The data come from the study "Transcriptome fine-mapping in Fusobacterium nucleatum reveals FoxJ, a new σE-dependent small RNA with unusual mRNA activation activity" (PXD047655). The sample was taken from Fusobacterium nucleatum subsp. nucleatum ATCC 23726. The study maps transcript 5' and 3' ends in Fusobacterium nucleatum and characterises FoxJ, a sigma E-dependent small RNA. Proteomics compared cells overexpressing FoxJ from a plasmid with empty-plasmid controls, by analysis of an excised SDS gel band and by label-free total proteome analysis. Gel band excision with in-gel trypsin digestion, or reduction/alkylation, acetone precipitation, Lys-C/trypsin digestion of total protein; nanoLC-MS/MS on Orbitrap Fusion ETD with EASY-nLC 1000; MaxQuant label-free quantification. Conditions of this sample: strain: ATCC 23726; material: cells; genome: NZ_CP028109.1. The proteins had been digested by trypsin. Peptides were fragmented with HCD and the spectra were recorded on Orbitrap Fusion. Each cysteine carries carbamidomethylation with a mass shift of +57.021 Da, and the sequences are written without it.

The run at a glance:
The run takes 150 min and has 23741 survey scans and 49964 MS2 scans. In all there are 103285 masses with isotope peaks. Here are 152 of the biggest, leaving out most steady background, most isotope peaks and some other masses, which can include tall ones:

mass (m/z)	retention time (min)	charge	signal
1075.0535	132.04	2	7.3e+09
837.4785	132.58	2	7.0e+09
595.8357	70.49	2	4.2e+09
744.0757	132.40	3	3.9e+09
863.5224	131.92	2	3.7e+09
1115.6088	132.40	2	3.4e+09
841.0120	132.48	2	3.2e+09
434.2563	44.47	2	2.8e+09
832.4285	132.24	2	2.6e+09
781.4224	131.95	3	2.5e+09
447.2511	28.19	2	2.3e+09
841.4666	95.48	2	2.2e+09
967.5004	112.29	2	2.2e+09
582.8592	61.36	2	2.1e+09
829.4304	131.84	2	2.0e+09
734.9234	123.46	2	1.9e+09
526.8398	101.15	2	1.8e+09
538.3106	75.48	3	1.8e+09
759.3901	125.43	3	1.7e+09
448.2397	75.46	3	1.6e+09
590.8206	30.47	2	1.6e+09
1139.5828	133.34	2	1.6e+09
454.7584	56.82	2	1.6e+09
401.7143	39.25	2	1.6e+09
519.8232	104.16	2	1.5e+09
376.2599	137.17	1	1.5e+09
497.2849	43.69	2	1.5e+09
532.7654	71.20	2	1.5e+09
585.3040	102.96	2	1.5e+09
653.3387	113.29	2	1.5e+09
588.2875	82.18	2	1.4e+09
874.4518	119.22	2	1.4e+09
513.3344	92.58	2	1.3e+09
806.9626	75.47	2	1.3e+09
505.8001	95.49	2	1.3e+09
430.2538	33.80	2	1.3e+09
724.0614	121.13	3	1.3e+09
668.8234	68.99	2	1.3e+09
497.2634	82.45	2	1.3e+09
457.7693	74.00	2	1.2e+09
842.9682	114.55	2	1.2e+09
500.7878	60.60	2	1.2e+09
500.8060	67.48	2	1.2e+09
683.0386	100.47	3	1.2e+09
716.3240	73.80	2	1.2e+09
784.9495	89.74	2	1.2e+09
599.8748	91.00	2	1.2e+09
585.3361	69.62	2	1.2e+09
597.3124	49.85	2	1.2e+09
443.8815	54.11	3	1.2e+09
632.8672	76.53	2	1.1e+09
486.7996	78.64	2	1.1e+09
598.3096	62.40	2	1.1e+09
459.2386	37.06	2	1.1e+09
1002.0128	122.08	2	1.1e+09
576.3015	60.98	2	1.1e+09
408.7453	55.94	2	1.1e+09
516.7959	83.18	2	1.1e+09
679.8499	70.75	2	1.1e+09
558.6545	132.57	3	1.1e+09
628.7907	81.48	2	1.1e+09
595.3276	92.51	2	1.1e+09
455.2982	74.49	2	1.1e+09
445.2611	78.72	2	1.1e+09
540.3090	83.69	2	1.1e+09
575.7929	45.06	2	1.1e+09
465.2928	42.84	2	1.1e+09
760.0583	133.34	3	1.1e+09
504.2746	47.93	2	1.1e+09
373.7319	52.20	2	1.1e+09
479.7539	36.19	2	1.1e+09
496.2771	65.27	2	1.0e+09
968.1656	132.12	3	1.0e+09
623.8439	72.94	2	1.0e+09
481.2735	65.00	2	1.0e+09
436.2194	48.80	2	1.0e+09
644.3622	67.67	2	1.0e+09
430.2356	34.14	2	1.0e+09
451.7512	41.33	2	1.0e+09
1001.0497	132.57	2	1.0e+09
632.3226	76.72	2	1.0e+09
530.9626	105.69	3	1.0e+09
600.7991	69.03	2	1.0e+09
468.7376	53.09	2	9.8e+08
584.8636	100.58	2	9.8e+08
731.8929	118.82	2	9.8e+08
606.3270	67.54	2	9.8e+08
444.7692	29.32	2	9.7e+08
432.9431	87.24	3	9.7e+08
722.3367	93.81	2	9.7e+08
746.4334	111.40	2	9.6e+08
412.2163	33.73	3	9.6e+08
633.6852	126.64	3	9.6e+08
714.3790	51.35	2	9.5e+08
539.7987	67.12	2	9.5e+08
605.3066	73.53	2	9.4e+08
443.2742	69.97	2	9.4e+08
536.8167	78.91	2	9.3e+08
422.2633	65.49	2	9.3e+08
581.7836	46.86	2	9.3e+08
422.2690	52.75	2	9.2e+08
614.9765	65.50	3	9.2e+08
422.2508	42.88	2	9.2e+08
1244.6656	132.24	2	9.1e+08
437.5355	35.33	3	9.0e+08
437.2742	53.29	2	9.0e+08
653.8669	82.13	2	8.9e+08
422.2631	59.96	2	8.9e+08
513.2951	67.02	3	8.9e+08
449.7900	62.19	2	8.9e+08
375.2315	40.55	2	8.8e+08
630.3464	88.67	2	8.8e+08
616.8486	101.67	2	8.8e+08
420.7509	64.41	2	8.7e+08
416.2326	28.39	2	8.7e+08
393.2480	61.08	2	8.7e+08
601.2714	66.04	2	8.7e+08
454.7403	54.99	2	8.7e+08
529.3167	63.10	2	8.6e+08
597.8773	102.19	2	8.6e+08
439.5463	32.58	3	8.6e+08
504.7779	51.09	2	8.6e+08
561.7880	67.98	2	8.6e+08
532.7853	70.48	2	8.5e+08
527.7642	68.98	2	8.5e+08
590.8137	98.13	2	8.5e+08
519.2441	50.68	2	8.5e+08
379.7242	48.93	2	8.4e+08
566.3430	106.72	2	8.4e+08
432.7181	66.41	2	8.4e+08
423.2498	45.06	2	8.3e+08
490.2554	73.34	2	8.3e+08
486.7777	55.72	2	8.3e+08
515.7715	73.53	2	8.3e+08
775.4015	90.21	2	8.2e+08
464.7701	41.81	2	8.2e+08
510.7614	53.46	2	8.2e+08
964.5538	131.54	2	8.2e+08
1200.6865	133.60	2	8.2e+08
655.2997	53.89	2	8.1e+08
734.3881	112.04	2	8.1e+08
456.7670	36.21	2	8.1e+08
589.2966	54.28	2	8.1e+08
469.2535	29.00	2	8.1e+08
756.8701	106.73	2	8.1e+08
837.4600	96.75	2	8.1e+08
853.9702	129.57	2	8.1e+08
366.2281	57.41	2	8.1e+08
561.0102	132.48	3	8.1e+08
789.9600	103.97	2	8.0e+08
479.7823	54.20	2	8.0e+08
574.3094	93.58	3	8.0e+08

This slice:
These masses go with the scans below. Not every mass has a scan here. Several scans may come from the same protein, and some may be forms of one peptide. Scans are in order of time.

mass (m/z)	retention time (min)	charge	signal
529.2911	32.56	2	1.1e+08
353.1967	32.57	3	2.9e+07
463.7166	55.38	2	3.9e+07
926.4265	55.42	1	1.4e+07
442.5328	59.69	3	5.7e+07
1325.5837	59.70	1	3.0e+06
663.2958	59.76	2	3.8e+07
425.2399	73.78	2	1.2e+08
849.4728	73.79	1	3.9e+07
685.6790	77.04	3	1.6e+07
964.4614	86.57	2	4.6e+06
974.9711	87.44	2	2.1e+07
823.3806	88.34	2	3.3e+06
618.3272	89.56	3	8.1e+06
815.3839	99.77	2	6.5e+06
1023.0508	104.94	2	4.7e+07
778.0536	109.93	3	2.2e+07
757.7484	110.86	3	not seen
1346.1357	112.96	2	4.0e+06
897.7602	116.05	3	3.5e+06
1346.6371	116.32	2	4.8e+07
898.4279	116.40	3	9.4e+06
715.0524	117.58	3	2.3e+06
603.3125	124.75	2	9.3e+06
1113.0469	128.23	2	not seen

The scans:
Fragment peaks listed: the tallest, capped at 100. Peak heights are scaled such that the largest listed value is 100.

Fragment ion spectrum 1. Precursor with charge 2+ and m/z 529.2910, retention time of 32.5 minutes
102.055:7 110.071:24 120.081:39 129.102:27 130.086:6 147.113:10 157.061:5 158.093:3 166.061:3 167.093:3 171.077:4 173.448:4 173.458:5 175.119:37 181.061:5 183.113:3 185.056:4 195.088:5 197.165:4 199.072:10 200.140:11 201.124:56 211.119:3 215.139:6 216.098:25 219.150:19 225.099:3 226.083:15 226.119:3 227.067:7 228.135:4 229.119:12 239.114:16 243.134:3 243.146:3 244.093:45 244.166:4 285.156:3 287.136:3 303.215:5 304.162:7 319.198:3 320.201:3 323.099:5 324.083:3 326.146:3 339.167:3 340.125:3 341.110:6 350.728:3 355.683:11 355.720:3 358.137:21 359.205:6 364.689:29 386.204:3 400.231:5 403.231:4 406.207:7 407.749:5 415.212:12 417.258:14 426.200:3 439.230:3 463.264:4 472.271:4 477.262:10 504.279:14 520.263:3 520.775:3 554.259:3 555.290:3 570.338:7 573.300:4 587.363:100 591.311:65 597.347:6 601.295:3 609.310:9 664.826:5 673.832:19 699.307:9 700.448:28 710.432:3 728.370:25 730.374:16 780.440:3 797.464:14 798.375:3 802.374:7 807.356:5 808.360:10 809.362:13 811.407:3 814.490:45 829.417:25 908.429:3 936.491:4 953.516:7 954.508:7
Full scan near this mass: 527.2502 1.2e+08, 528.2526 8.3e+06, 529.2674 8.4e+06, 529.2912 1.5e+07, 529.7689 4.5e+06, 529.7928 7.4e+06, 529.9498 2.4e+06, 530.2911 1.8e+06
Peptide call: NENIGINKR 0.99
Explained peaks:
102.055,Imm-E
158.093,y1-NH3
175.119,y1
216.098,a2
226.083,b2-H2O
227.067,b2-NH3
244.093,b2
285.156,NIG internal
303.215,y2
340.125,b3-H2O
341.110,b3-NH3
350.728,y6²⁺
358.137,b3
400.231,y3-NH3
407.749,y7²⁺
417.258,y3
463.264,y8-H2O²⁺
472.271,y8²⁺
520.775,parent-NH3²⁺
570.338,y5-NH3
587.363,y5
700.448,y6
797.464,y7-NH3
814.490,y7
Looks chimeric with: DITHSTVER [z=2] - b2 229.119, y2 304.162, y3 403.231, y4 504.279, b5 554.259, y5 591.311, y6 728.370, y7 829.417

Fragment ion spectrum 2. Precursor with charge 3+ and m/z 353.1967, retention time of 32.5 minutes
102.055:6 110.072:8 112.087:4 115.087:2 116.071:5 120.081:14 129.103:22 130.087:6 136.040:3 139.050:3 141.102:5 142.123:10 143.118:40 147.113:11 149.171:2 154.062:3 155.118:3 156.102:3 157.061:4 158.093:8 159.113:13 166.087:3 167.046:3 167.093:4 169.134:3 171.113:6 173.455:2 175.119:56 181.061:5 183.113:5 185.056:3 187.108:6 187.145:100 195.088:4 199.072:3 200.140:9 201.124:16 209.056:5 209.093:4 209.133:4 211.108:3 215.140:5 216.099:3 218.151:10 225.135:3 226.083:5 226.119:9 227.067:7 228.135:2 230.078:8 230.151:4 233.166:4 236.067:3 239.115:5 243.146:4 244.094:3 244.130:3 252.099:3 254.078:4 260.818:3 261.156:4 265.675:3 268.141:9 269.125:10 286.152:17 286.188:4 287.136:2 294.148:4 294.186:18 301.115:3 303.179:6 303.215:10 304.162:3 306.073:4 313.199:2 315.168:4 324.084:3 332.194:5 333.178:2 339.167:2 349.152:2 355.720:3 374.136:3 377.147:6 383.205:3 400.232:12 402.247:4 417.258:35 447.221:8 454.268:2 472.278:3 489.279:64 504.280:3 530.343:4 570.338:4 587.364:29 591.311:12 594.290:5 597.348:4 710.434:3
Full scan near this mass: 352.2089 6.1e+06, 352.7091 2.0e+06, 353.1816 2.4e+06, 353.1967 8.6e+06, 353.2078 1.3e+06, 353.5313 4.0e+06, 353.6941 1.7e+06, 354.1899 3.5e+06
The same neutral mass as scan 1, in a different charge state and at about the same time. The peaks in common include that scan's b2, y1, y2, y3 and y5.
Peptide call: NENIGINKR 0.99
Explained peaks:
102.055,Imm-E
112.087,Imm-R-NH3
158.093,y1-NH3
175.119,y1
209.133,y3²⁺
216.099,a2
226.083,b2-H2O
227.067,b2-NH3
244.094,b2
265.675,y4²⁺
286.188,y2-NH3
294.186,y5²⁺
303.215,y2
400.232,y3-NH3
417.258,y3
530.343,y4
570.338,y5-NH3
587.364,y5

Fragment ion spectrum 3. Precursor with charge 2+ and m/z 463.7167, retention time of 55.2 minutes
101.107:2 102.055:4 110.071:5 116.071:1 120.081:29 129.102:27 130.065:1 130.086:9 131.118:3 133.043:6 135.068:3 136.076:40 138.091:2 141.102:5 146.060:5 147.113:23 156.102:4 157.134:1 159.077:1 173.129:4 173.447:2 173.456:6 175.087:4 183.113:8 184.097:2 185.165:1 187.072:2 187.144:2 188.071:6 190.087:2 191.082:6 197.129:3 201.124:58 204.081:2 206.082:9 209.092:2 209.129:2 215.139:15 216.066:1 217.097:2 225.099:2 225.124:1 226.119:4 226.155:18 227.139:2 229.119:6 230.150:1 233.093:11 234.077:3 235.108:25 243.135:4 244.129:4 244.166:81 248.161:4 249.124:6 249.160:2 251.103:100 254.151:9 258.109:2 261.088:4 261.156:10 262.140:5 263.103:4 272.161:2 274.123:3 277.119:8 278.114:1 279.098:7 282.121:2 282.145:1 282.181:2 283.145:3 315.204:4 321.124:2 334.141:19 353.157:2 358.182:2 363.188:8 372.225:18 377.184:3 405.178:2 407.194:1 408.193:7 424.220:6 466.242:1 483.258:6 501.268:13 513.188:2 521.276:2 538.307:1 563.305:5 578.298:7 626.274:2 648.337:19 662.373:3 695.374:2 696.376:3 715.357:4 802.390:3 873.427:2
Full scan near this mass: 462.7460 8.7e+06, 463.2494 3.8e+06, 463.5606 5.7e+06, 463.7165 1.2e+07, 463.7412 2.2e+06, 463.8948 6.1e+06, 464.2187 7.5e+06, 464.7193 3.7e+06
Peptide call: DYFEGAPK 0.99
Explained peaks:
101.107,Imm-K
102.055,Imm-E
120.081,Imm-F
129.102,y1-H2O
130.086,y1-NH3
136.076,Imm-Y
147.113,y1
159.077,EG-CO internal
187.072,EG internal
226.119,GAP internal
226.155,y2-H2O
227.139,y2-NH3
244.166,y2
249.124,FE-CO internal
251.103,a2
258.109,EGA internal
261.088,b2-H2O
277.119,FE internal
279.098,b2
315.204,y3
334.141,FEG internal
372.225,y4
405.178,FEGA internal
483.258,y5-H2O
501.268,y5
648.337,y6

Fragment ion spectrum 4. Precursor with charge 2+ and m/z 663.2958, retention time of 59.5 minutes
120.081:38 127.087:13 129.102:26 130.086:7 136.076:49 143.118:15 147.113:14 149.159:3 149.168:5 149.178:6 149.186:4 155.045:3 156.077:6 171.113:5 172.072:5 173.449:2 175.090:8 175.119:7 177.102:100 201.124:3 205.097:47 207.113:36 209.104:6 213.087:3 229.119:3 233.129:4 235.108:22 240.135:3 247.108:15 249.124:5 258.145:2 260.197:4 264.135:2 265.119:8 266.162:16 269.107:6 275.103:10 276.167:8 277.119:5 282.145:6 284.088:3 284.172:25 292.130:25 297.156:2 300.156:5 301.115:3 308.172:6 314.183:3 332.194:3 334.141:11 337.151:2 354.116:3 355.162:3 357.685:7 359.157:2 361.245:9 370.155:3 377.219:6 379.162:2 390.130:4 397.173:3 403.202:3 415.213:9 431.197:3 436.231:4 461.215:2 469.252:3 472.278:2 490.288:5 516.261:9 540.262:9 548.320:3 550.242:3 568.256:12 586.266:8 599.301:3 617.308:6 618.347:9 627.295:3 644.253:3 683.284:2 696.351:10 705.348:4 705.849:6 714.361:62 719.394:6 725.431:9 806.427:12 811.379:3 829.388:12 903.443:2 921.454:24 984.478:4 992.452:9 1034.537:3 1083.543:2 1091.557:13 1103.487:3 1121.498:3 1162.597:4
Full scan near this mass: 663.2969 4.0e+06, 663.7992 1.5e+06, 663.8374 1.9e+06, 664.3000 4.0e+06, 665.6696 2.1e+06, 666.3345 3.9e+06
Peptide call: GFEYDPTTMHK 0.99
Explained peaks:
120.081,Imm-F
129.102,y1-H2O
130.086,y1-NH3
136.076,Imm-Y
147.113,y1
177.102,a2
205.097,b2
213.087,DP internal
249.124,FE-CO internal
266.162,y2-H2O
269.107,MH internal
277.119,FE internal
284.172,y2
300.156,y5-H2O²⁺
334.141,b3
357.685,y6²⁺
370.155,TMH internal
415.213,y3
431.197,PTTM internal
516.261,y4
568.256,PTTMH internal
599.301,y5-H2O
617.308,y5
696.351,y6-H2O
714.361,y6
811.379,y7-H2O
829.388,y7
992.452,y8
1103.487,y9-H2O
1121.498,y9

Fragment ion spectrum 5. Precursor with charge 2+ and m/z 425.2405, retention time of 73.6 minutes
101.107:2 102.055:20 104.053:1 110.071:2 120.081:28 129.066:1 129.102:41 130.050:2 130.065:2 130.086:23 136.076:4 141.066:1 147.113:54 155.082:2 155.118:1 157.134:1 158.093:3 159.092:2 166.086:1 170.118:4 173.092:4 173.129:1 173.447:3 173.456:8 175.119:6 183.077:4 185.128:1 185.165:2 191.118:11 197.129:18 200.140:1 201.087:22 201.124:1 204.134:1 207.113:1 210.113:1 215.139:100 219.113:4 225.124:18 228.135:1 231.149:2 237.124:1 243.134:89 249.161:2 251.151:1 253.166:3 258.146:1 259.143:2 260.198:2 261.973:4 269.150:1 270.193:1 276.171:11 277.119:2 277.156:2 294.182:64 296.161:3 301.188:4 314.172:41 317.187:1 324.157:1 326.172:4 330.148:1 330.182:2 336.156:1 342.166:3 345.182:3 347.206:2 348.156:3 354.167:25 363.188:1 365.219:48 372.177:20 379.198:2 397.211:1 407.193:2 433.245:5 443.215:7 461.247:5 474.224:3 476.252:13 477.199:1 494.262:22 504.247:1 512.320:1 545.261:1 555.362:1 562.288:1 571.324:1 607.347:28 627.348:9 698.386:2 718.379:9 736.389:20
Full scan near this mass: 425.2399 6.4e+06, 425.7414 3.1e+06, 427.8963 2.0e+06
Peptide call: IELEAFK 0.99
Explained peaks:
101.107,Imm-K
102.055,Imm-E
120.081,Imm-F
129.102,y1-H2O
130.086,y1-NH3
147.113,y1
173.092,EA-CO internal
183.077,EA-H2O internal
191.118,AF-CO internal
201.087,EA internal
215.139,a2
219.113,AF internal
225.124,b2-H2O
243.134,b2
276.171,y2-H2O
277.156,y2-NH3
294.182,y2
296.161,LEA-H2O internal
314.172,LEA internal
330.148,EAF-H2O internal
347.206,y3-H2O
348.156,EAF internal
354.167,ELE-H2O internal
365.219,y3
372.177,ELE internal
443.215,ELEA internal
476.252,y4-H2O
494.262,y4
607.347,y5
718.379,y6-H2O
736.389,y6

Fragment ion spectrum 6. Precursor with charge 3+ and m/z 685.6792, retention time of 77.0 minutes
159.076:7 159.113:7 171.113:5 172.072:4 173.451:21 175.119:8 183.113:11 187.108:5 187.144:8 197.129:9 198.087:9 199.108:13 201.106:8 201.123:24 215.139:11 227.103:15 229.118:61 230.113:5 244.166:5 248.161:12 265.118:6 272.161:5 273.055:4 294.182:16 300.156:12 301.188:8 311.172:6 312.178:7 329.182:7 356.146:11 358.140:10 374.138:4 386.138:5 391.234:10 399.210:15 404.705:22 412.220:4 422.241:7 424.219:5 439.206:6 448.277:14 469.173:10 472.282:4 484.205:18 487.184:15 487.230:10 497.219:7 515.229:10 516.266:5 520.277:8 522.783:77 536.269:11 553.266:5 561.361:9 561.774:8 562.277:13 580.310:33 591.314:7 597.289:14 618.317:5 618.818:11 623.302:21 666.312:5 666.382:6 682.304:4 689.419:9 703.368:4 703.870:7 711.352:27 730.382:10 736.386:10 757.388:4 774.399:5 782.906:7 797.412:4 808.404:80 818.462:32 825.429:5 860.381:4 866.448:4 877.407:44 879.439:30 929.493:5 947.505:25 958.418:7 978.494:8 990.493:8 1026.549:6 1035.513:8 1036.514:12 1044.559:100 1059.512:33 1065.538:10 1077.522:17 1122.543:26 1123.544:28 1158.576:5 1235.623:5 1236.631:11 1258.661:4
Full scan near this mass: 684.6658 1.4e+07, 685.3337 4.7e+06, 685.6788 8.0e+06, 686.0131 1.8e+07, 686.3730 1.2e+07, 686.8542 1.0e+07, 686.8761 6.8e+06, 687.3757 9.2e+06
Peptide call: KYVEAGNDLSVAPMGTGAFK 0.99
Explained peaks:
183.113,y3²⁺
230.113,TGA internal
294.182,y2
300.156,VEA internal
391.234,b3
404.705,y8²⁺
422.241,y4
439.206,b8²⁺
515.229,PMGTGA internal
520.277,b4
580.310,y6
591.314,b5
711.352,y7
808.404,y8
860.381,b8-NH3
877.407,b8
879.439,y9
990.493,b9
1059.512,b10-H2O
1065.538,y11
1077.522,b10
1158.576,b11-H2O
Looks chimeric with: LDVPEEQISLTK [z=2] - b2 229.118, y2 248.161, y4 448.277, y5 561.361, y6 689.419, y7 818.462, y8 947.505, y9 1044.559, y11 1258.661

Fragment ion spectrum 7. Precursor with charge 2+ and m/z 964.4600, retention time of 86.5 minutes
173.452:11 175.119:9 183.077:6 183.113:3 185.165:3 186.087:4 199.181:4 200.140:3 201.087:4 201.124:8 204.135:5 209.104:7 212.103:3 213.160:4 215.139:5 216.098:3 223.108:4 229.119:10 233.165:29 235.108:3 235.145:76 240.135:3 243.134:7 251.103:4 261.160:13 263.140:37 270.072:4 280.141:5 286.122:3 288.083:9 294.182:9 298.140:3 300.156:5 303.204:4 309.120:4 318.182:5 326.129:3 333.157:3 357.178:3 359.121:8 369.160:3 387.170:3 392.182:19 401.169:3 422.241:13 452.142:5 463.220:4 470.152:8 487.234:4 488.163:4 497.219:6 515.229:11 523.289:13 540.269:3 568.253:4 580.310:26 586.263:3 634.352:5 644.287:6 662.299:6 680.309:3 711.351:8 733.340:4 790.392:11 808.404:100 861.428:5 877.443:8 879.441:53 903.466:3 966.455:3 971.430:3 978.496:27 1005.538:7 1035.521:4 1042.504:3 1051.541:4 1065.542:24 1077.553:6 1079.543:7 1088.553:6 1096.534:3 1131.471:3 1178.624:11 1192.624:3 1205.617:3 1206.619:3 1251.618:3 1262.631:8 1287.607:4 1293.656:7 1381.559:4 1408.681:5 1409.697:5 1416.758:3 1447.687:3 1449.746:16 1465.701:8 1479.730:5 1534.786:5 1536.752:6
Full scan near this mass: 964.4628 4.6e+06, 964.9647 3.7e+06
Relative to scan 6, this peptide measures about 127.11 Da lighter. The peaks in common include that scan's y2, y4, y6, y7, y8, y9 and y11.
Peptide call: YVEAGN[Deamidated]DLSVAPMGTGAFK 0.99
Explained peaks:
183.077,EA-H2O internal
183.113,LS-H2O internal
201.087,EA internal
201.124,LS internal
216.098,GTG internal
229.119,VE internal
235.145,a2
263.140,b2
286.122,PMG internal
288.083,GN[Deamidated]D internal
294.182,y2
300.156,VEA internal
357.178,VEAG internal
359.121,AGN[Deamidated]D internal
387.170,PMGT internal
392.182,b3
401.169,GN[Deamidated]DL internal
422.241,y4
463.220,b4
515.229,PMGTGA internal
523.289,y5
580.310,y6
711.351,y7
790.392,y8-H2O
808.404,y8
861.428,y9-H2O
879.441,y9
1065.542,y11
1178.624,y12
1293.656,y13
1408.681,y14
1409.697,y14 M+1
1447.687,y15-H2O
1465.701,y15
1536.752,y16

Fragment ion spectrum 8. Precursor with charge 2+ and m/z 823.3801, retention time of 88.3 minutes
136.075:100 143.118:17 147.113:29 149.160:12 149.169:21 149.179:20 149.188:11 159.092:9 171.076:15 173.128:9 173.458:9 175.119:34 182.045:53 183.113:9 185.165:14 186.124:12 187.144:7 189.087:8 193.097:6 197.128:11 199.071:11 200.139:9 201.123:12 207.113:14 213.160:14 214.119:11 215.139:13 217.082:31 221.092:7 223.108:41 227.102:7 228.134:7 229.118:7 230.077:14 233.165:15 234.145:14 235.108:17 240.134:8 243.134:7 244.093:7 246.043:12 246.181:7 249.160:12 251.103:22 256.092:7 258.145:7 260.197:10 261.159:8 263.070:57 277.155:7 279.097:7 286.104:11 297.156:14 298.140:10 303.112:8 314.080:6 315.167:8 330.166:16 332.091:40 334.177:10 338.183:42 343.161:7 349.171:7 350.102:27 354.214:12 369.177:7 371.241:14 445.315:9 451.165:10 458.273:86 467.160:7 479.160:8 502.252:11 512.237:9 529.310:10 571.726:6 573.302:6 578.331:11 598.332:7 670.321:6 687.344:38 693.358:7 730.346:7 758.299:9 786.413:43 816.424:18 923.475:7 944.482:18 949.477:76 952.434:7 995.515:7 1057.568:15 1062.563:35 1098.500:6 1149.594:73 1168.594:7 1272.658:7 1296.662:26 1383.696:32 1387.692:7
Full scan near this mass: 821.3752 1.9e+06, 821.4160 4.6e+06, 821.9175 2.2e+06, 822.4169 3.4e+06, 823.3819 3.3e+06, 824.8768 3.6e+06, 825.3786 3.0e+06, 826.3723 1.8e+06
Peptide call: DM[Oxidation]SFSLYVNDSPVR 0.99
Explained peaks:
136.075,Imm-Y
173.128,SL-CO internal
175.119,y1
183.113,SL-H2O internal
186.124,VN-CO internal
197.128,PV internal
199.071,b2-CH4SO
201.123,SL internal
207.113,SF-CO internal
214.119,VN internal
230.077,ND internal
235.108,SF internal
249.160,LY-CO internal
263.070,b2
277.155,LY internal
286.104,b3-CH4SO
332.091,b3-H2O
350.102,b3
354.214,y3-NH3
371.241,y3
458.273,y4
479.160,b4-H2O
573.302,y5
670.321,y6-NH3
687.344,y6
786.413,y7
949.477,y8
1062.563,y9
1149.594,y10
1296.662,y11
1383.696,y12

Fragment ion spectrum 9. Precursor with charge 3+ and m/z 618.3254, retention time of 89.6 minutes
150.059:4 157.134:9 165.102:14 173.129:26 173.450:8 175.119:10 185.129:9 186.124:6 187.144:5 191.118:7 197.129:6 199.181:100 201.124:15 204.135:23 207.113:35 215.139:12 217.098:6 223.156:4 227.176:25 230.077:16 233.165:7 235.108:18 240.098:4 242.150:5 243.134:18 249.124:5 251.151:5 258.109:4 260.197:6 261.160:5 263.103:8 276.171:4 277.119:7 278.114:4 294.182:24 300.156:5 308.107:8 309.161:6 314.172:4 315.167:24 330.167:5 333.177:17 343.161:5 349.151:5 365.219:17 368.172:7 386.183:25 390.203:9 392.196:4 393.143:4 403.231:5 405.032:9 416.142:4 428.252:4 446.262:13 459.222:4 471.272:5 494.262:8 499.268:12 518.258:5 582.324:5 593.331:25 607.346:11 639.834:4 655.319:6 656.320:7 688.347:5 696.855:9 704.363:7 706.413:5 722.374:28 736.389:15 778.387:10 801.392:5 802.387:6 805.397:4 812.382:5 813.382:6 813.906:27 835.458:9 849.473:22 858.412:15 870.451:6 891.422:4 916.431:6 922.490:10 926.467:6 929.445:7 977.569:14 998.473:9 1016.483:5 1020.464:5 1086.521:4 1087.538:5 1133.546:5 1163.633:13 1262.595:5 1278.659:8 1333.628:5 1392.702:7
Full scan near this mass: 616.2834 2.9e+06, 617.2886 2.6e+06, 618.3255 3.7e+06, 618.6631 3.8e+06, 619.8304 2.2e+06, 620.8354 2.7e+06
Against scan 5, the neutral mass is about 1003.49 Da heavier. Recurring here: that scan's y2, y3, y4, y5 and y6.
Peptide call: LIAYNDGEKIELEAFK 0.90
Explained peaks:
199.181,a2
227.176,b2
276.171,y2-H2O
294.182,y2
314.172,LEA internal
315.167,GEK internal
349.151,AYN internal
365.219,y3
393.143,YND internal
416.142,NDGE internal
428.252,GEKI internal
494.262,y4
582.324,y10²⁺
607.346,y5
639.834,y11²⁺
688.347,y12-NH3²⁺
696.855,y12²⁺
736.389,y6
778.387,y13²⁺
805.397,y14-NH3²⁺
813.906,y14²⁺
849.473,y7
870.451,y15²⁺
977.569,y8
1163.633,y10
1278.659,y11
1392.702,y12
Looks chimeric with: FTHISTGGGASLEFLEGK [z=3] - y2 204.135, b2 249.124, y3 333.177, b3 386.183, y4 446.262, b4 499.268, y5 593.331, y6 722.374, b8 801.392, y7 835.458, b9 858.412, y8 922.490, b10 929.445, b11 1016.483

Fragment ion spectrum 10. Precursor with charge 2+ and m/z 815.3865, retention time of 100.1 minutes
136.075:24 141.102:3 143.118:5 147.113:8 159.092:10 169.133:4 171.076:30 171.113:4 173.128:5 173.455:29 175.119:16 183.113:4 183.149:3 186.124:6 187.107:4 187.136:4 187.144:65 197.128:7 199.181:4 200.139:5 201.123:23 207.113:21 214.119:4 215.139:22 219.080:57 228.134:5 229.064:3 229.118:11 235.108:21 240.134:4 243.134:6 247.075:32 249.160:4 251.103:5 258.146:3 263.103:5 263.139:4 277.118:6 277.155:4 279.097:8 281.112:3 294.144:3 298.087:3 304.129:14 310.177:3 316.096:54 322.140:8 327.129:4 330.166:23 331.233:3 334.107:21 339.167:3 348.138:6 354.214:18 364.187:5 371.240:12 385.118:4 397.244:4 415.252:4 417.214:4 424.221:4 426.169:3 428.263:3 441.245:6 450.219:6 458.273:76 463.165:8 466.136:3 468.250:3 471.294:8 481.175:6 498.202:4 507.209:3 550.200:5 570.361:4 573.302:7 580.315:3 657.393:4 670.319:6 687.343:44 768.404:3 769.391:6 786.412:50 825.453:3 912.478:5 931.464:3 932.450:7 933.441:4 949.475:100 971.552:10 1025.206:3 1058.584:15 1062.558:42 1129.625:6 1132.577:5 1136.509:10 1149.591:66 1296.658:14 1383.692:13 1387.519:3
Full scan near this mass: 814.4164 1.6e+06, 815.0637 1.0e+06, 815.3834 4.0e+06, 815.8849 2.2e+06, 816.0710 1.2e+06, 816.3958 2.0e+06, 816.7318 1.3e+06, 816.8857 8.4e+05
Against scan 8, this peptide measures about 15.99 Da lighter. Recurring here: scan 8's y5, y6, y7, y8, y9, y10, y11 and y12. Shifted by that mass: that scan's b3 to 334.107.
Peptide call: DMSFSLYVNDSPVR 0.99
Explained peaks:
136.075,Imm-Y
169.133,PV-CO internal
173.128,SL-CO internal
175.119,y1
183.113,SL-H2O internal
186.124,VN-CO internal
197.128,PV internal
201.123,SL internal
207.113,SF-CO internal
214.119,VN internal
219.080,a2
229.064,b2-H2O
235.108,SF internal
247.075,b2
249.160,LY-CO internal
263.139,YV internal
277.155,LY internal
304.129,SFS-H2O internal
316.096,b3-H2O
322.140,SFS internal
334.107,b3
354.214,y3-NH3
364.187,SLY internal
371.240,y3
441.245,y4-NH3
458.273,y4
463.165,b4-H2O
481.175,b4
550.200,b5-H2O
573.302,y5
670.319,y6-NH3
687.343,y6
768.404,y7-H2O
769.391,y7-NH3
786.412,y7
931.464,y8-H2O
932.450,y8-NH3
949.475,y8
1062.558,y9
1149.591,y10
1296.658,y11
1383.692,y12

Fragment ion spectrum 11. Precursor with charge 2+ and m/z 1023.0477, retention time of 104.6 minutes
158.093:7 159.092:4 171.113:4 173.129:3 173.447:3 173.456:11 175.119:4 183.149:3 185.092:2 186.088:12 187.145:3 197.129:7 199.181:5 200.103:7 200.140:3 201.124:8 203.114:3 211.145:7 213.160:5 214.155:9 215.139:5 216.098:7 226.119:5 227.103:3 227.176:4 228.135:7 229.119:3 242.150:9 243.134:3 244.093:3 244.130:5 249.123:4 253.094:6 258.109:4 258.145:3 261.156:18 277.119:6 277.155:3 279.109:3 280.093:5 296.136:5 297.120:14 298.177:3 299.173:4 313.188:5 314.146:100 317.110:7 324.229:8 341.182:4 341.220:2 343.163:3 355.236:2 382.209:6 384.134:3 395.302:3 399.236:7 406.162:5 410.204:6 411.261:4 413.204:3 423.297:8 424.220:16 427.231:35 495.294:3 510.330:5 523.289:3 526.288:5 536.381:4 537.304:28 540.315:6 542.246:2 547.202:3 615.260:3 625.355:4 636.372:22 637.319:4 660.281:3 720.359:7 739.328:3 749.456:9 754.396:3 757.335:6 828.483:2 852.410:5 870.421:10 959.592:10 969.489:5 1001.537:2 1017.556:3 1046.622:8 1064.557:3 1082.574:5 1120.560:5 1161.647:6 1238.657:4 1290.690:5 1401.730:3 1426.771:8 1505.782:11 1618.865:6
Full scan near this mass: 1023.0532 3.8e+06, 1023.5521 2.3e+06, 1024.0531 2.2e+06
Peptide call: NAQIISQEDSPLIVLYNK 0.99
Explained peaks:
158.093,a2
173.129,IS-CO internal
183.149,PL-CO internal
185.092,SP internal
186.088,b2
199.181,II-CO internal
200.103,AQ internal
201.124,IS internal
211.145,PL internal
213.160,IV internal
214.155,QI-CO internal
216.098,SQ internal
227.176,II internal
242.150,QI internal
244.130,y2-NH3
258.109,QE internal
261.156,y2
277.155,LY internal
296.136,b3-H2O
297.120,b3-NH3
298.177,SPL internal
313.188,AQI internal
314.146,b3
324.229,PLI internal
355.236,QII internal
399.236,a4
410.204,b4-NH3
411.261,SPLI internal
413.204,DSPL internal
423.297,PLIV internal
424.220,y3
427.231,b4
523.289,b5-NH3
536.381,PLIVL internal
537.304,y4
540.315,b5
636.372,y5
749.456,y6
959.592,y8
1046.622,y9
1161.647,y10
1290.690,y11
1401.730,y12-NH3
1505.782,y13
1618.865,y14

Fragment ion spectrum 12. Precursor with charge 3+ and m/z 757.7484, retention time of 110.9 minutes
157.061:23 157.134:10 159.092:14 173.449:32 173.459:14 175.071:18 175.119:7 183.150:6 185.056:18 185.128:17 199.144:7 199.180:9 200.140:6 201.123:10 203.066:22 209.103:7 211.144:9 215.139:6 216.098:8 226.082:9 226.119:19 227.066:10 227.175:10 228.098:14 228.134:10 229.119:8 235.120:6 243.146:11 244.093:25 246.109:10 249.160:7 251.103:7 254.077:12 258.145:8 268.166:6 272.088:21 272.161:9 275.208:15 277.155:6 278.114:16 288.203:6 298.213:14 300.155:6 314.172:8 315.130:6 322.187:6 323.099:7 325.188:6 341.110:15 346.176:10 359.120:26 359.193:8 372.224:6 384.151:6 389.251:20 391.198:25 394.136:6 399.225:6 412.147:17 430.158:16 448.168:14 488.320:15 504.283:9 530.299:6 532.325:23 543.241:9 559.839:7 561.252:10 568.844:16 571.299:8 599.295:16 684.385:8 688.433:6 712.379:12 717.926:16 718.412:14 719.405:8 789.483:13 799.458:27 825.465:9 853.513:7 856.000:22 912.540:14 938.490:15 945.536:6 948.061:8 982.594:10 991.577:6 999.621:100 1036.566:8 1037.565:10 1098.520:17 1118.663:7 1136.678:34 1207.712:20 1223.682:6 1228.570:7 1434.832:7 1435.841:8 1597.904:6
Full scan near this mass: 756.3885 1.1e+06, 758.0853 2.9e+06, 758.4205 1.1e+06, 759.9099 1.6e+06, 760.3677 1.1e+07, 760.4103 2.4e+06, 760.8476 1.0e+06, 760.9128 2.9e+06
Peptide call: N[Deamidated]SSSALLYNLAHPITSIVNKK 0.99
Explained peaks:
157.134,AL-CO internal
175.071,a2
183.150,PI-CO internal
185.056,b2-H2O
185.128,AL internal
199.180,LL-CO internal
200.140,NL-CO internal
201.123,SI internal
203.066,b2
209.103,AH internal
211.144,PI internal
215.139,IT internal
227.175,LL internal
228.098,SSA-H2O internal
228.134,NL internal
235.120,HP internal
243.146,NK internal
246.109,SSA internal
249.160,LY-CO internal
272.088,b3-H2O
272.161,SAL internal
275.208,y2
277.155,LY internal
278.114,YN internal
298.213,ALL internal
322.187,LAH internal
359.120,b4-H2O
359.193,SSAL internal
372.224,y3-NH3
389.251,y3
391.198,LYN internal
399.225,PITS internal
430.158,b5-H2O
448.168,b5
488.320,y4
504.283,LLYN internal
543.241,b6-H2O
559.839,y10-H2O²⁺
561.252,b6
568.844,y10²⁺
688.433,y6
717.926,y13²⁺
719.405,y20³⁺
789.483,y7
799.458,y14²⁺
856.000,y15²⁺
912.540,y16²⁺
948.061,y17²⁺
982.594,y9-NH3
991.577,y18²⁺
999.621,y9
1118.663,y10-H2O
1136.678,y10
1207.712,y11
1434.832,y13
1435.841,y13 M+1
1597.904,y14

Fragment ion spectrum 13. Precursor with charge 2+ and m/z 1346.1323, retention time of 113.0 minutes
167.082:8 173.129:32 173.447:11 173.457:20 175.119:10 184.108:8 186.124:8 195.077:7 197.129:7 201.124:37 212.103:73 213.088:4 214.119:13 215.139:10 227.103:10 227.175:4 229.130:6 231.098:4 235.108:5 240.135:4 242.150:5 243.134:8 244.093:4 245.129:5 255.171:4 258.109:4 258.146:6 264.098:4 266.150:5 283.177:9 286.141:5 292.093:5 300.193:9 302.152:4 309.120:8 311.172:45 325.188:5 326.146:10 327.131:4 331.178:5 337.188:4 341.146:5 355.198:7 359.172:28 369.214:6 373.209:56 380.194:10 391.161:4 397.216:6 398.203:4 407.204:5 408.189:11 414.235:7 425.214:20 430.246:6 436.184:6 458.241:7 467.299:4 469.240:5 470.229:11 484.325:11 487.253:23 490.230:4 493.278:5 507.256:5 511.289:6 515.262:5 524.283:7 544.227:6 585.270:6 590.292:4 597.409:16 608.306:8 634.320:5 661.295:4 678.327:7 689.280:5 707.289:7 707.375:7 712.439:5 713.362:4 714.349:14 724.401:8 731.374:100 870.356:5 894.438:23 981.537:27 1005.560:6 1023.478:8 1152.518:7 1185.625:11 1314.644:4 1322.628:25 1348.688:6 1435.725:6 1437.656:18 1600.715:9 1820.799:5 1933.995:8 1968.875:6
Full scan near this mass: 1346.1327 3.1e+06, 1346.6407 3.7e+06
Peptide call: SIVNPNVFGYYDGLEEYPFNPEK 0.99
Explained peaks:
173.129,a2
184.108,NP-CO internal
186.124,VN-CO internal
201.124,b2
212.103,NP internal
214.119,VN internal
215.139,LE-CO internal
227.103,PE internal
243.134,LE internal
245.129,PF internal
258.146,y2-H2O
286.141,DGL internal
300.193,b3
311.172,VNP internal
326.146,NPN internal
341.146,NPE internal
355.198,y3-H2O
359.172,PFN internal
373.209,y3
414.235,b4
425.214,VNPN internal
458.241,PNVF internal
469.240,y4-H2O
470.229,y4-NH3
487.253,y4
493.278,b5-H2O
511.289,b5
515.262,PNVFG internal
585.270,PFNPE internal
608.306,b6-NH3
634.320,y5
678.327,PNVFGY internal
707.375,b7-NH3
713.362,y6-H2O
714.349,y6-NH3
724.401,b7
731.374,y6
894.438,y7
1023.478,y8
1152.518,y9
1322.628,y11
1437.656,y12
1600.715,y13
1820.799,y15

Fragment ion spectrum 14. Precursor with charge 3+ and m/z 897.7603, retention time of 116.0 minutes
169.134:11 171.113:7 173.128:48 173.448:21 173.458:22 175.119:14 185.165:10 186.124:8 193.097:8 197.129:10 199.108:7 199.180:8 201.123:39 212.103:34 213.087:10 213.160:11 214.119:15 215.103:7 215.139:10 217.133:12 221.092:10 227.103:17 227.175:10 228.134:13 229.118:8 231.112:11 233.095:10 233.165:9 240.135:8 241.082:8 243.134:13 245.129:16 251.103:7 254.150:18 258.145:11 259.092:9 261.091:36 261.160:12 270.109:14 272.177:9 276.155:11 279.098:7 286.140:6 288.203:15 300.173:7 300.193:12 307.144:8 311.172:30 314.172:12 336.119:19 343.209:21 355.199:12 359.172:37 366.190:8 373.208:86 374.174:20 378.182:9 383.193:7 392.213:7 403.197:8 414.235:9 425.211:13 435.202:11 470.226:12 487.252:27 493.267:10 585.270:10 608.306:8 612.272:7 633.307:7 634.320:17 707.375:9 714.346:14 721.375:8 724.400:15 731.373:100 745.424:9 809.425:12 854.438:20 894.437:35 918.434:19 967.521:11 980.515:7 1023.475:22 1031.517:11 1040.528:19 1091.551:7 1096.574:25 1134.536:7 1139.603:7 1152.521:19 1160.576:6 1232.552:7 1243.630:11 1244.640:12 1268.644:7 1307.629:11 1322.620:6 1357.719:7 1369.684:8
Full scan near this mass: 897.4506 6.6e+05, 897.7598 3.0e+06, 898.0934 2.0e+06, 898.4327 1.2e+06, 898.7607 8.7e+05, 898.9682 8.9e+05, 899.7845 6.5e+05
The same neutral mass as scan 13, at another charge, but 3 min later. The peaks in common include scan 13's y3, y4, y5, y6, y7, y8, y9 and y11.
Peptide call: SIVNPNVFGYYDGLEEYPFNPEK 0.99
Explained peaks:
173.128,a2
201.123,b2
258.145,y2-H2O
276.155,y2
286.140,DGL internal
300.193,b3
311.172,VNP internal
336.119,YDG internal
355.199,y3-H2O
359.172,PFN internal
366.190,y6²⁺
373.208,y3
414.235,b4
425.211,VNPN internal
470.226,y4-NH3
487.252,y4
585.270,PFNPE internal
608.306,b6-NH3
633.307,y10²⁺
634.320,y5
707.375,b7-NH3
714.346,y6-NH3
724.400,b7
731.373,y6
854.438,b8-NH3
894.437,y7
1023.475,y8
1091.551,b10
1152.521,y9
1322.620,y11

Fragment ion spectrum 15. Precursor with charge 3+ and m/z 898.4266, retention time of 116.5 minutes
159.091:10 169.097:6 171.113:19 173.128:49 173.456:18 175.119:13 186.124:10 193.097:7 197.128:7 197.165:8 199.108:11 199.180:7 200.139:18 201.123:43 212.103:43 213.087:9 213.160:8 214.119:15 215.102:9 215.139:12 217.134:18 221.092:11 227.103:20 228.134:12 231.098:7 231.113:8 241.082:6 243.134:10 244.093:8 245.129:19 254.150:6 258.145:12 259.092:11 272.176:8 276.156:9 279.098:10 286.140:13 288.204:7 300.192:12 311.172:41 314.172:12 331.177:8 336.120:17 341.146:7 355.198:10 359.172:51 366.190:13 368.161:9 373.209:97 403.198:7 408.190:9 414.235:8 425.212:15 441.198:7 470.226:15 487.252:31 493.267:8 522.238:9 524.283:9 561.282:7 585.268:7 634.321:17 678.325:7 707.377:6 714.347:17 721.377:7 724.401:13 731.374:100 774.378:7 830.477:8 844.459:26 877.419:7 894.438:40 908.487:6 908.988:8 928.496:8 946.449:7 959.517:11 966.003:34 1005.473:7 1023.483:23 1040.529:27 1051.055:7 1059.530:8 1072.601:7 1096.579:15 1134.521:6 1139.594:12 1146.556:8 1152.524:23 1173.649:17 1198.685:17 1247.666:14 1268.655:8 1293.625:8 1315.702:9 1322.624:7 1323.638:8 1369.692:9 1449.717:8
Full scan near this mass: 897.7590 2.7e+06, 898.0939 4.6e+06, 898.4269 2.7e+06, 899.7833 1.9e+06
Peptide call: SIVNPNVFGYYDGLEEYPFNPEK picked at isotope +2 0.99
Explained peaks:
173.128,a2
201.123,b2
258.145,y2-H2O
276.156,y2
286.140,DGL internal
300.192,b3
311.172,VNP internal
336.120,YDG internal
341.146,NPE internal
355.198,y3-H2O
359.172,PFN internal
366.190,y6²⁺
368.161,FGY internal
373.209,y3
408.190,YPF internal
414.235,b4
425.212,VNPN internal
470.226,y4-NH3
487.252,y4
522.238,YPFN internal
585.268,PFNPE internal
634.321,y5
678.325,PNVFGY internal
707.377,b7-NH3
714.347,y6-NH3
724.401,b7
731.374,y6
877.419,y7-NH3
894.438,y7
928.496,b9
1005.473,y8-H2O
1023.483,y8
1134.521,y9-H2O
1152.524,y9
1293.625,y22-H2O²⁺
1322.624,y11
1323.638,y11 M+1

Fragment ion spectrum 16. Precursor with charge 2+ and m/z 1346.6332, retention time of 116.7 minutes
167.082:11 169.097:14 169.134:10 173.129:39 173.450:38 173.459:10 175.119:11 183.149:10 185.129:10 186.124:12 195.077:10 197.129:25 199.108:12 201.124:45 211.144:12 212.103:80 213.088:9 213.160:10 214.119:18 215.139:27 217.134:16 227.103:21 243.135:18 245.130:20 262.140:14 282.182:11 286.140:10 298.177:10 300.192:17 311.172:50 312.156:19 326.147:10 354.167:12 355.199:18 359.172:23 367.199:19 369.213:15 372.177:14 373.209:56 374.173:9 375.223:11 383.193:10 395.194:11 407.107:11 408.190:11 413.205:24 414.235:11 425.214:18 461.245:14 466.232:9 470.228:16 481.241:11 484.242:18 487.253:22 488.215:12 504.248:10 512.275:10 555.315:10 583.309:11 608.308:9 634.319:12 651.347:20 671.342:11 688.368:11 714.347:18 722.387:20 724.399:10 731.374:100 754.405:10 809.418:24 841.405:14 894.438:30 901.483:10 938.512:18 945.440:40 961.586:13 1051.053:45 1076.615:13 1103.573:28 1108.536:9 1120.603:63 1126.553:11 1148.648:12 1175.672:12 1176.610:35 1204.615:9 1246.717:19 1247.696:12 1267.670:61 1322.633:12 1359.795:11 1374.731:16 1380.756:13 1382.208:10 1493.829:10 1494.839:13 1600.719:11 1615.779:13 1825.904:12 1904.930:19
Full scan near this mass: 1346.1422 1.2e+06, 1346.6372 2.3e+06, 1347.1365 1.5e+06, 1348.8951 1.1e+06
Peptide call: SIVNPNVFGYYDGLEEYPFNPEK picked at isotope +1 0.98
Explained peaks:
173.129,a2
201.124,b2
282.182,b3-H2O
286.140,DGL internal
300.192,b3
311.172,VNP internal
326.147,NPN internal
354.167,LEE-H2O internal
355.199,y3-H2O
359.172,PFN internal
372.177,LEE internal
373.209,y3
408.190,YPF internal
414.235,b4
425.214,VNPN internal
470.228,y4-NH3
487.253,y4
488.215,FNPE internal
608.308,b6-NH3
634.319,y5
714.347,y6-NH3
724.399,b7
731.374,y6
894.438,y7
1322.633,y11
1600.719,y13

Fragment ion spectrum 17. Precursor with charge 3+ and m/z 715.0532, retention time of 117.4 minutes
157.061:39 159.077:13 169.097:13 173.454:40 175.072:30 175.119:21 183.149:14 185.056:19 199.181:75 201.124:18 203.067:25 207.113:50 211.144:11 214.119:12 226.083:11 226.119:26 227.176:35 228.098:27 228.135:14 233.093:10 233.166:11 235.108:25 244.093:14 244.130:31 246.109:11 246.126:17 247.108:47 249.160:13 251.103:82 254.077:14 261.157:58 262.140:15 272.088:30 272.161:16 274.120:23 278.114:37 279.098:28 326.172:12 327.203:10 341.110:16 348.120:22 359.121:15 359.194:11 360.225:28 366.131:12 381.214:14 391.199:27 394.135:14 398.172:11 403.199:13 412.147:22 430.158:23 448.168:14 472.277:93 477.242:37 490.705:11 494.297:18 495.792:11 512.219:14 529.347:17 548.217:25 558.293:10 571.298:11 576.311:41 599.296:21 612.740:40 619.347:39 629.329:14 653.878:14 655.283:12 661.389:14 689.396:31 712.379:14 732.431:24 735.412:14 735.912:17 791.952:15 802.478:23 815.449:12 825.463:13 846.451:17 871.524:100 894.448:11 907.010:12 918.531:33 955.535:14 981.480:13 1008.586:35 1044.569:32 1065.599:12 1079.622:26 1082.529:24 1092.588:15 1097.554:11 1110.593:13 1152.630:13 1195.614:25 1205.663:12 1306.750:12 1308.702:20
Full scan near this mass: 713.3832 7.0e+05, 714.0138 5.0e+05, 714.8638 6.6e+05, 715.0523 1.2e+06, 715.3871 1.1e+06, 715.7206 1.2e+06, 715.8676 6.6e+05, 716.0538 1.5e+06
Relative to scan 12, the neutral mass is about 128.09 Da lighter. Shared peaks include scan 12's b2 and b5. Shifted by that mass: that scan's y4 to 360.225 (y3 here), y7 to 661.389 (y6 here), y9 to 871.524 (y8 here), y10 to 1008.586 (y9 here), y11 to 1079.622 (y10 here).
Peptide call: N[Deamidated]SSSALLYNLAHPITSIVNK 0.98
Explained peaks:
175.072,a2
185.056,b2-H2O
203.067,b2
228.098,SSA-H2O internal
244.130,y2-NH3
246.109,SSA internal
261.157,y2
272.088,b3-H2O
272.161,y5-NH3²⁺
327.203,IVN internal
359.121,b4-H2O
359.194,SSAL internal
360.225,y3
391.199,LYN internal
430.158,b5-H2O
448.168,b5
495.792,y9-H2O²⁺
653.878,y12²⁺
661.389,y6
735.412,y13²⁺
735.912,y13²⁺ M+1
791.952,y14²⁺
871.524,y8
918.531,y17-H2O²⁺
1008.586,y9
1079.622,y10
1306.750,y12

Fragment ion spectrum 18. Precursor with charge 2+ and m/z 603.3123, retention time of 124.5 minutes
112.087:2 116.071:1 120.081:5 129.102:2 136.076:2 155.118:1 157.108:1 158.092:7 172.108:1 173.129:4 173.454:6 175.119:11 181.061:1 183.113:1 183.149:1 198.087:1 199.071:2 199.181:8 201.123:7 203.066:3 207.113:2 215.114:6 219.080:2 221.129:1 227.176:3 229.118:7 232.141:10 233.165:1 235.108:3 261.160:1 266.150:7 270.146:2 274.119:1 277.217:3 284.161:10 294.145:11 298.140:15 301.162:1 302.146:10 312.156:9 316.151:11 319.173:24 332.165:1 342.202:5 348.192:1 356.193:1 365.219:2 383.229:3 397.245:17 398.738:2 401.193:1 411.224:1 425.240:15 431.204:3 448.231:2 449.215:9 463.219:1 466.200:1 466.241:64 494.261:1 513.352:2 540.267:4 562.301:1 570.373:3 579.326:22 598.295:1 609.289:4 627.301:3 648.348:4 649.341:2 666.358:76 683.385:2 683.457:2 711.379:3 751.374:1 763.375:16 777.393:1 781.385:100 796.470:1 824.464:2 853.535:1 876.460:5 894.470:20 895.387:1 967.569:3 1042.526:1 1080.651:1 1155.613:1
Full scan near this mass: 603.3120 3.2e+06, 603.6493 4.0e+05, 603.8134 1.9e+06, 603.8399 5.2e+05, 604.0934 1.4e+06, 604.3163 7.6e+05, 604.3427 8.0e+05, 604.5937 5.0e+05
Peptide call: [Gln->pyro-Glu]-QSIIDSIFSGR 0.99
Explained peaks:
112.087,Imm-R-NH3
120.081,Imm-F
157.108,y1-H2O
158.092,y1-NH3
173.129,SI-CO internal
175.119,y1
181.061,b2-H2O
183.113,SI-H2O internal
199.071,b2
199.181,II-CO internal
201.123,SI internal
203.066,DS internal
207.113,FS-CO internal
215.114,y2-NH3
227.176,II internal
229.118,ID internal
232.141,y2
233.165,IF-CO internal
235.108,FS internal
261.160,IF internal
284.161,a3
294.145,b3-H2O
298.140,IDS-H2O internal
301.162,y3-H2O
302.146,y3-NH3
312.156,b3
316.151,IDS internal
319.173,y3
342.202,IID internal
348.192,SIF internal
397.245,a4
425.240,b4
448.231,y4-H2O
449.215,y4-NH3
463.219,DSIF internal
466.241,y4
540.267,b5
562.301,y5-NH3
579.326,y5
609.289,b6-H2O
627.301,b6
648.348,y6-H2O
666.358,y6
763.375,y7-H2O
781.385,y7
876.460,y8-H2O
894.470,y8

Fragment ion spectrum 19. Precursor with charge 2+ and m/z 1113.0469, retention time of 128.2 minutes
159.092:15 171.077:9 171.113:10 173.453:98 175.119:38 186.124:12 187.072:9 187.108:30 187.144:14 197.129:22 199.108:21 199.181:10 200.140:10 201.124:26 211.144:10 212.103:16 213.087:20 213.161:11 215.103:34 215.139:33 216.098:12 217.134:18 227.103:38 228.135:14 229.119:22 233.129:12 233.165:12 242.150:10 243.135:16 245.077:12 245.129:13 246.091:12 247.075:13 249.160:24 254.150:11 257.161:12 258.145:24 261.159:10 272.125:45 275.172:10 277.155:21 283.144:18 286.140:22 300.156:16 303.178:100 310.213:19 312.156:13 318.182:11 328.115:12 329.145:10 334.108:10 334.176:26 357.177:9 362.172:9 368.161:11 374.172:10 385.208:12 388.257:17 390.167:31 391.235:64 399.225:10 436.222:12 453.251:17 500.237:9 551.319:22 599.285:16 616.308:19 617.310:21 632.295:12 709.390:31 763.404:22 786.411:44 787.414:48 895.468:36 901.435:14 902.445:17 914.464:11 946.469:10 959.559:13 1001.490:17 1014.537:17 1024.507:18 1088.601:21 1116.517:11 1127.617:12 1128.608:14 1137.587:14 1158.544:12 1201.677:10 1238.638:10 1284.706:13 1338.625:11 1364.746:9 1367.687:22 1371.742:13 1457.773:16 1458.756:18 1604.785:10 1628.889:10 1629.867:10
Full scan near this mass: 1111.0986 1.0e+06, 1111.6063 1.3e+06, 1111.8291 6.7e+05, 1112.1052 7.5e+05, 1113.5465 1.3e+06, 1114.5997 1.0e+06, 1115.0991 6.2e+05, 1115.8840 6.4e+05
Peptide call: DVGIDMNIETLEWGTYLQK 0.99
Explained peaks:
159.092,Imm-W
187.108,a2
215.103,b2
257.161,y2-H2O
258.145,y2-NH3
272.125,b3
275.172,y2
385.208,b4
388.257,y3
500.237,b5
551.319,y4
709.390,y6
895.468,y7
1024.507,y8
1137.587,y9
1238.638,y10
1367.687,y11

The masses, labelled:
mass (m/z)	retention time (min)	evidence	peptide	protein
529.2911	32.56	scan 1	NENIGINKR	ABC transporter, substrate-binding protein, family 5 (D5RA40)
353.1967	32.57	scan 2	NENIGINKR	ABC transporter, substrate-binding protein, family 5 (D5RA40)
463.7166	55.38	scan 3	DYFEGAPK	ABC transporter, substrate-binding protein, family 5 (D5RA40)
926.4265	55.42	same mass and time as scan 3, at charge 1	DYFEGAPK	ABC transporter, substrate-binding protein, family 5 (D5RA40)
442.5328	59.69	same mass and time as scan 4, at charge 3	GFEYDPTTMHK	ABC transporter, substrate-binding protein, family 5 (D5RA40)
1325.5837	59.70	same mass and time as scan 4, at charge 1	GFEYDPTTMHK	ABC transporter, substrate-binding protein, family 5 (D5RA40)
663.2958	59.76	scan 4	GFEYDPTTMHK	ABC transporter, substrate-binding protein, family 5 (D5RA40)
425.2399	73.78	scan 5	IELEAFK	ABC transporter, substrate-binding protein, family 5 (D5RA40)
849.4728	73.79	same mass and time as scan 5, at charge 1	IELEAFK	ABC transporter, substrate-binding protein, family 5 (D5RA40)
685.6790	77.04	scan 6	KYVEAGNDLSVAPMGTGAFK	ABC transporter, substrate-binding protein, family 5 (D5RA40)
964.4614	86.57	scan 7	YVEAGN[Deamidated]DLSVAPMGTGAFK	ABC transporter, substrate-binding protein, family 5 (D5RA40)
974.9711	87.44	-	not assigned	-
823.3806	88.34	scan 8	DM[Oxidation]SFSLYVNDSPVR	ABC transporter, substrate-binding protein, family 5 (D5RA40)
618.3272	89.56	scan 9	LIAYNDGEKIELEAFK	ABC transporter, substrate-binding protein, family 5 (D5RA40)
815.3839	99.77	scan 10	DMSFSLYVNDSPVR	ABC transporter, substrate-binding protein, family 5 (D5RA40)
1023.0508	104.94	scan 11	NAQIISQEDSPLIVLYNK	ABC transporter, substrate-binding protein, family 5 (D5RA40)
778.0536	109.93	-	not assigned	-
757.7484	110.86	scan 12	N[Deamidated]SSSALLYNLAHPITSIVNKK	ABC transporter, substrate-binding protein, family 5 (D5RA40)
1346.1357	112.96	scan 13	SIVNPNVFGYYDGLEEYPFNPEK	ABC transporter, substrate-binding protein, family 5 (D5RA40)
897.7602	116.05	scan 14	SIVNPNVFGYYDGLEEYPFNPEK	ABC transporter, substrate-binding protein, family 5 (D5RA40)
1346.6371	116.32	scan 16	SIVNPNVFGYYDGLEEYPFNPEK picked at isotope +1	ABC transporter, substrate-binding protein, family 5 (D5RA40)
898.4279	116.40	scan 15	SIVNPNVFGYYDGLEEYPFNPEK picked at isotope +2	ABC transporter, substrate-binding protein, family 5 (D5RA40)
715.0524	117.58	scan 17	N[Deamidated]SSSALLYNLAHPITSIVNK	ABC transporter, substrate-binding protein, family 5 (D5RA40)
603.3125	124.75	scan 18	[Gln->pyro-Glu]-QSIIDSIFSGR	ABC transporter, substrate-binding protein, family 5 (D5RA40)
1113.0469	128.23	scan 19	DVGIDMNIETLEWGTYLQK	ABC transporter, substrate-binding protein, family 5 (D5RA40)

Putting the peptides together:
- Scans 1, 2, 3, 4, 5, 6, 7, 8, 9, 10, 11, 12, 13, 14, 15, 16, 17, 18 and 19: 14 peptides of ABC transporter, substrate-binding protein, family 5 (HMPREF0397_0075, D5RA40). These scans cover residues 146-209, 291-301, 307-329, 341-354, 367-385, 454-480 and 483-493 of its 500 residues.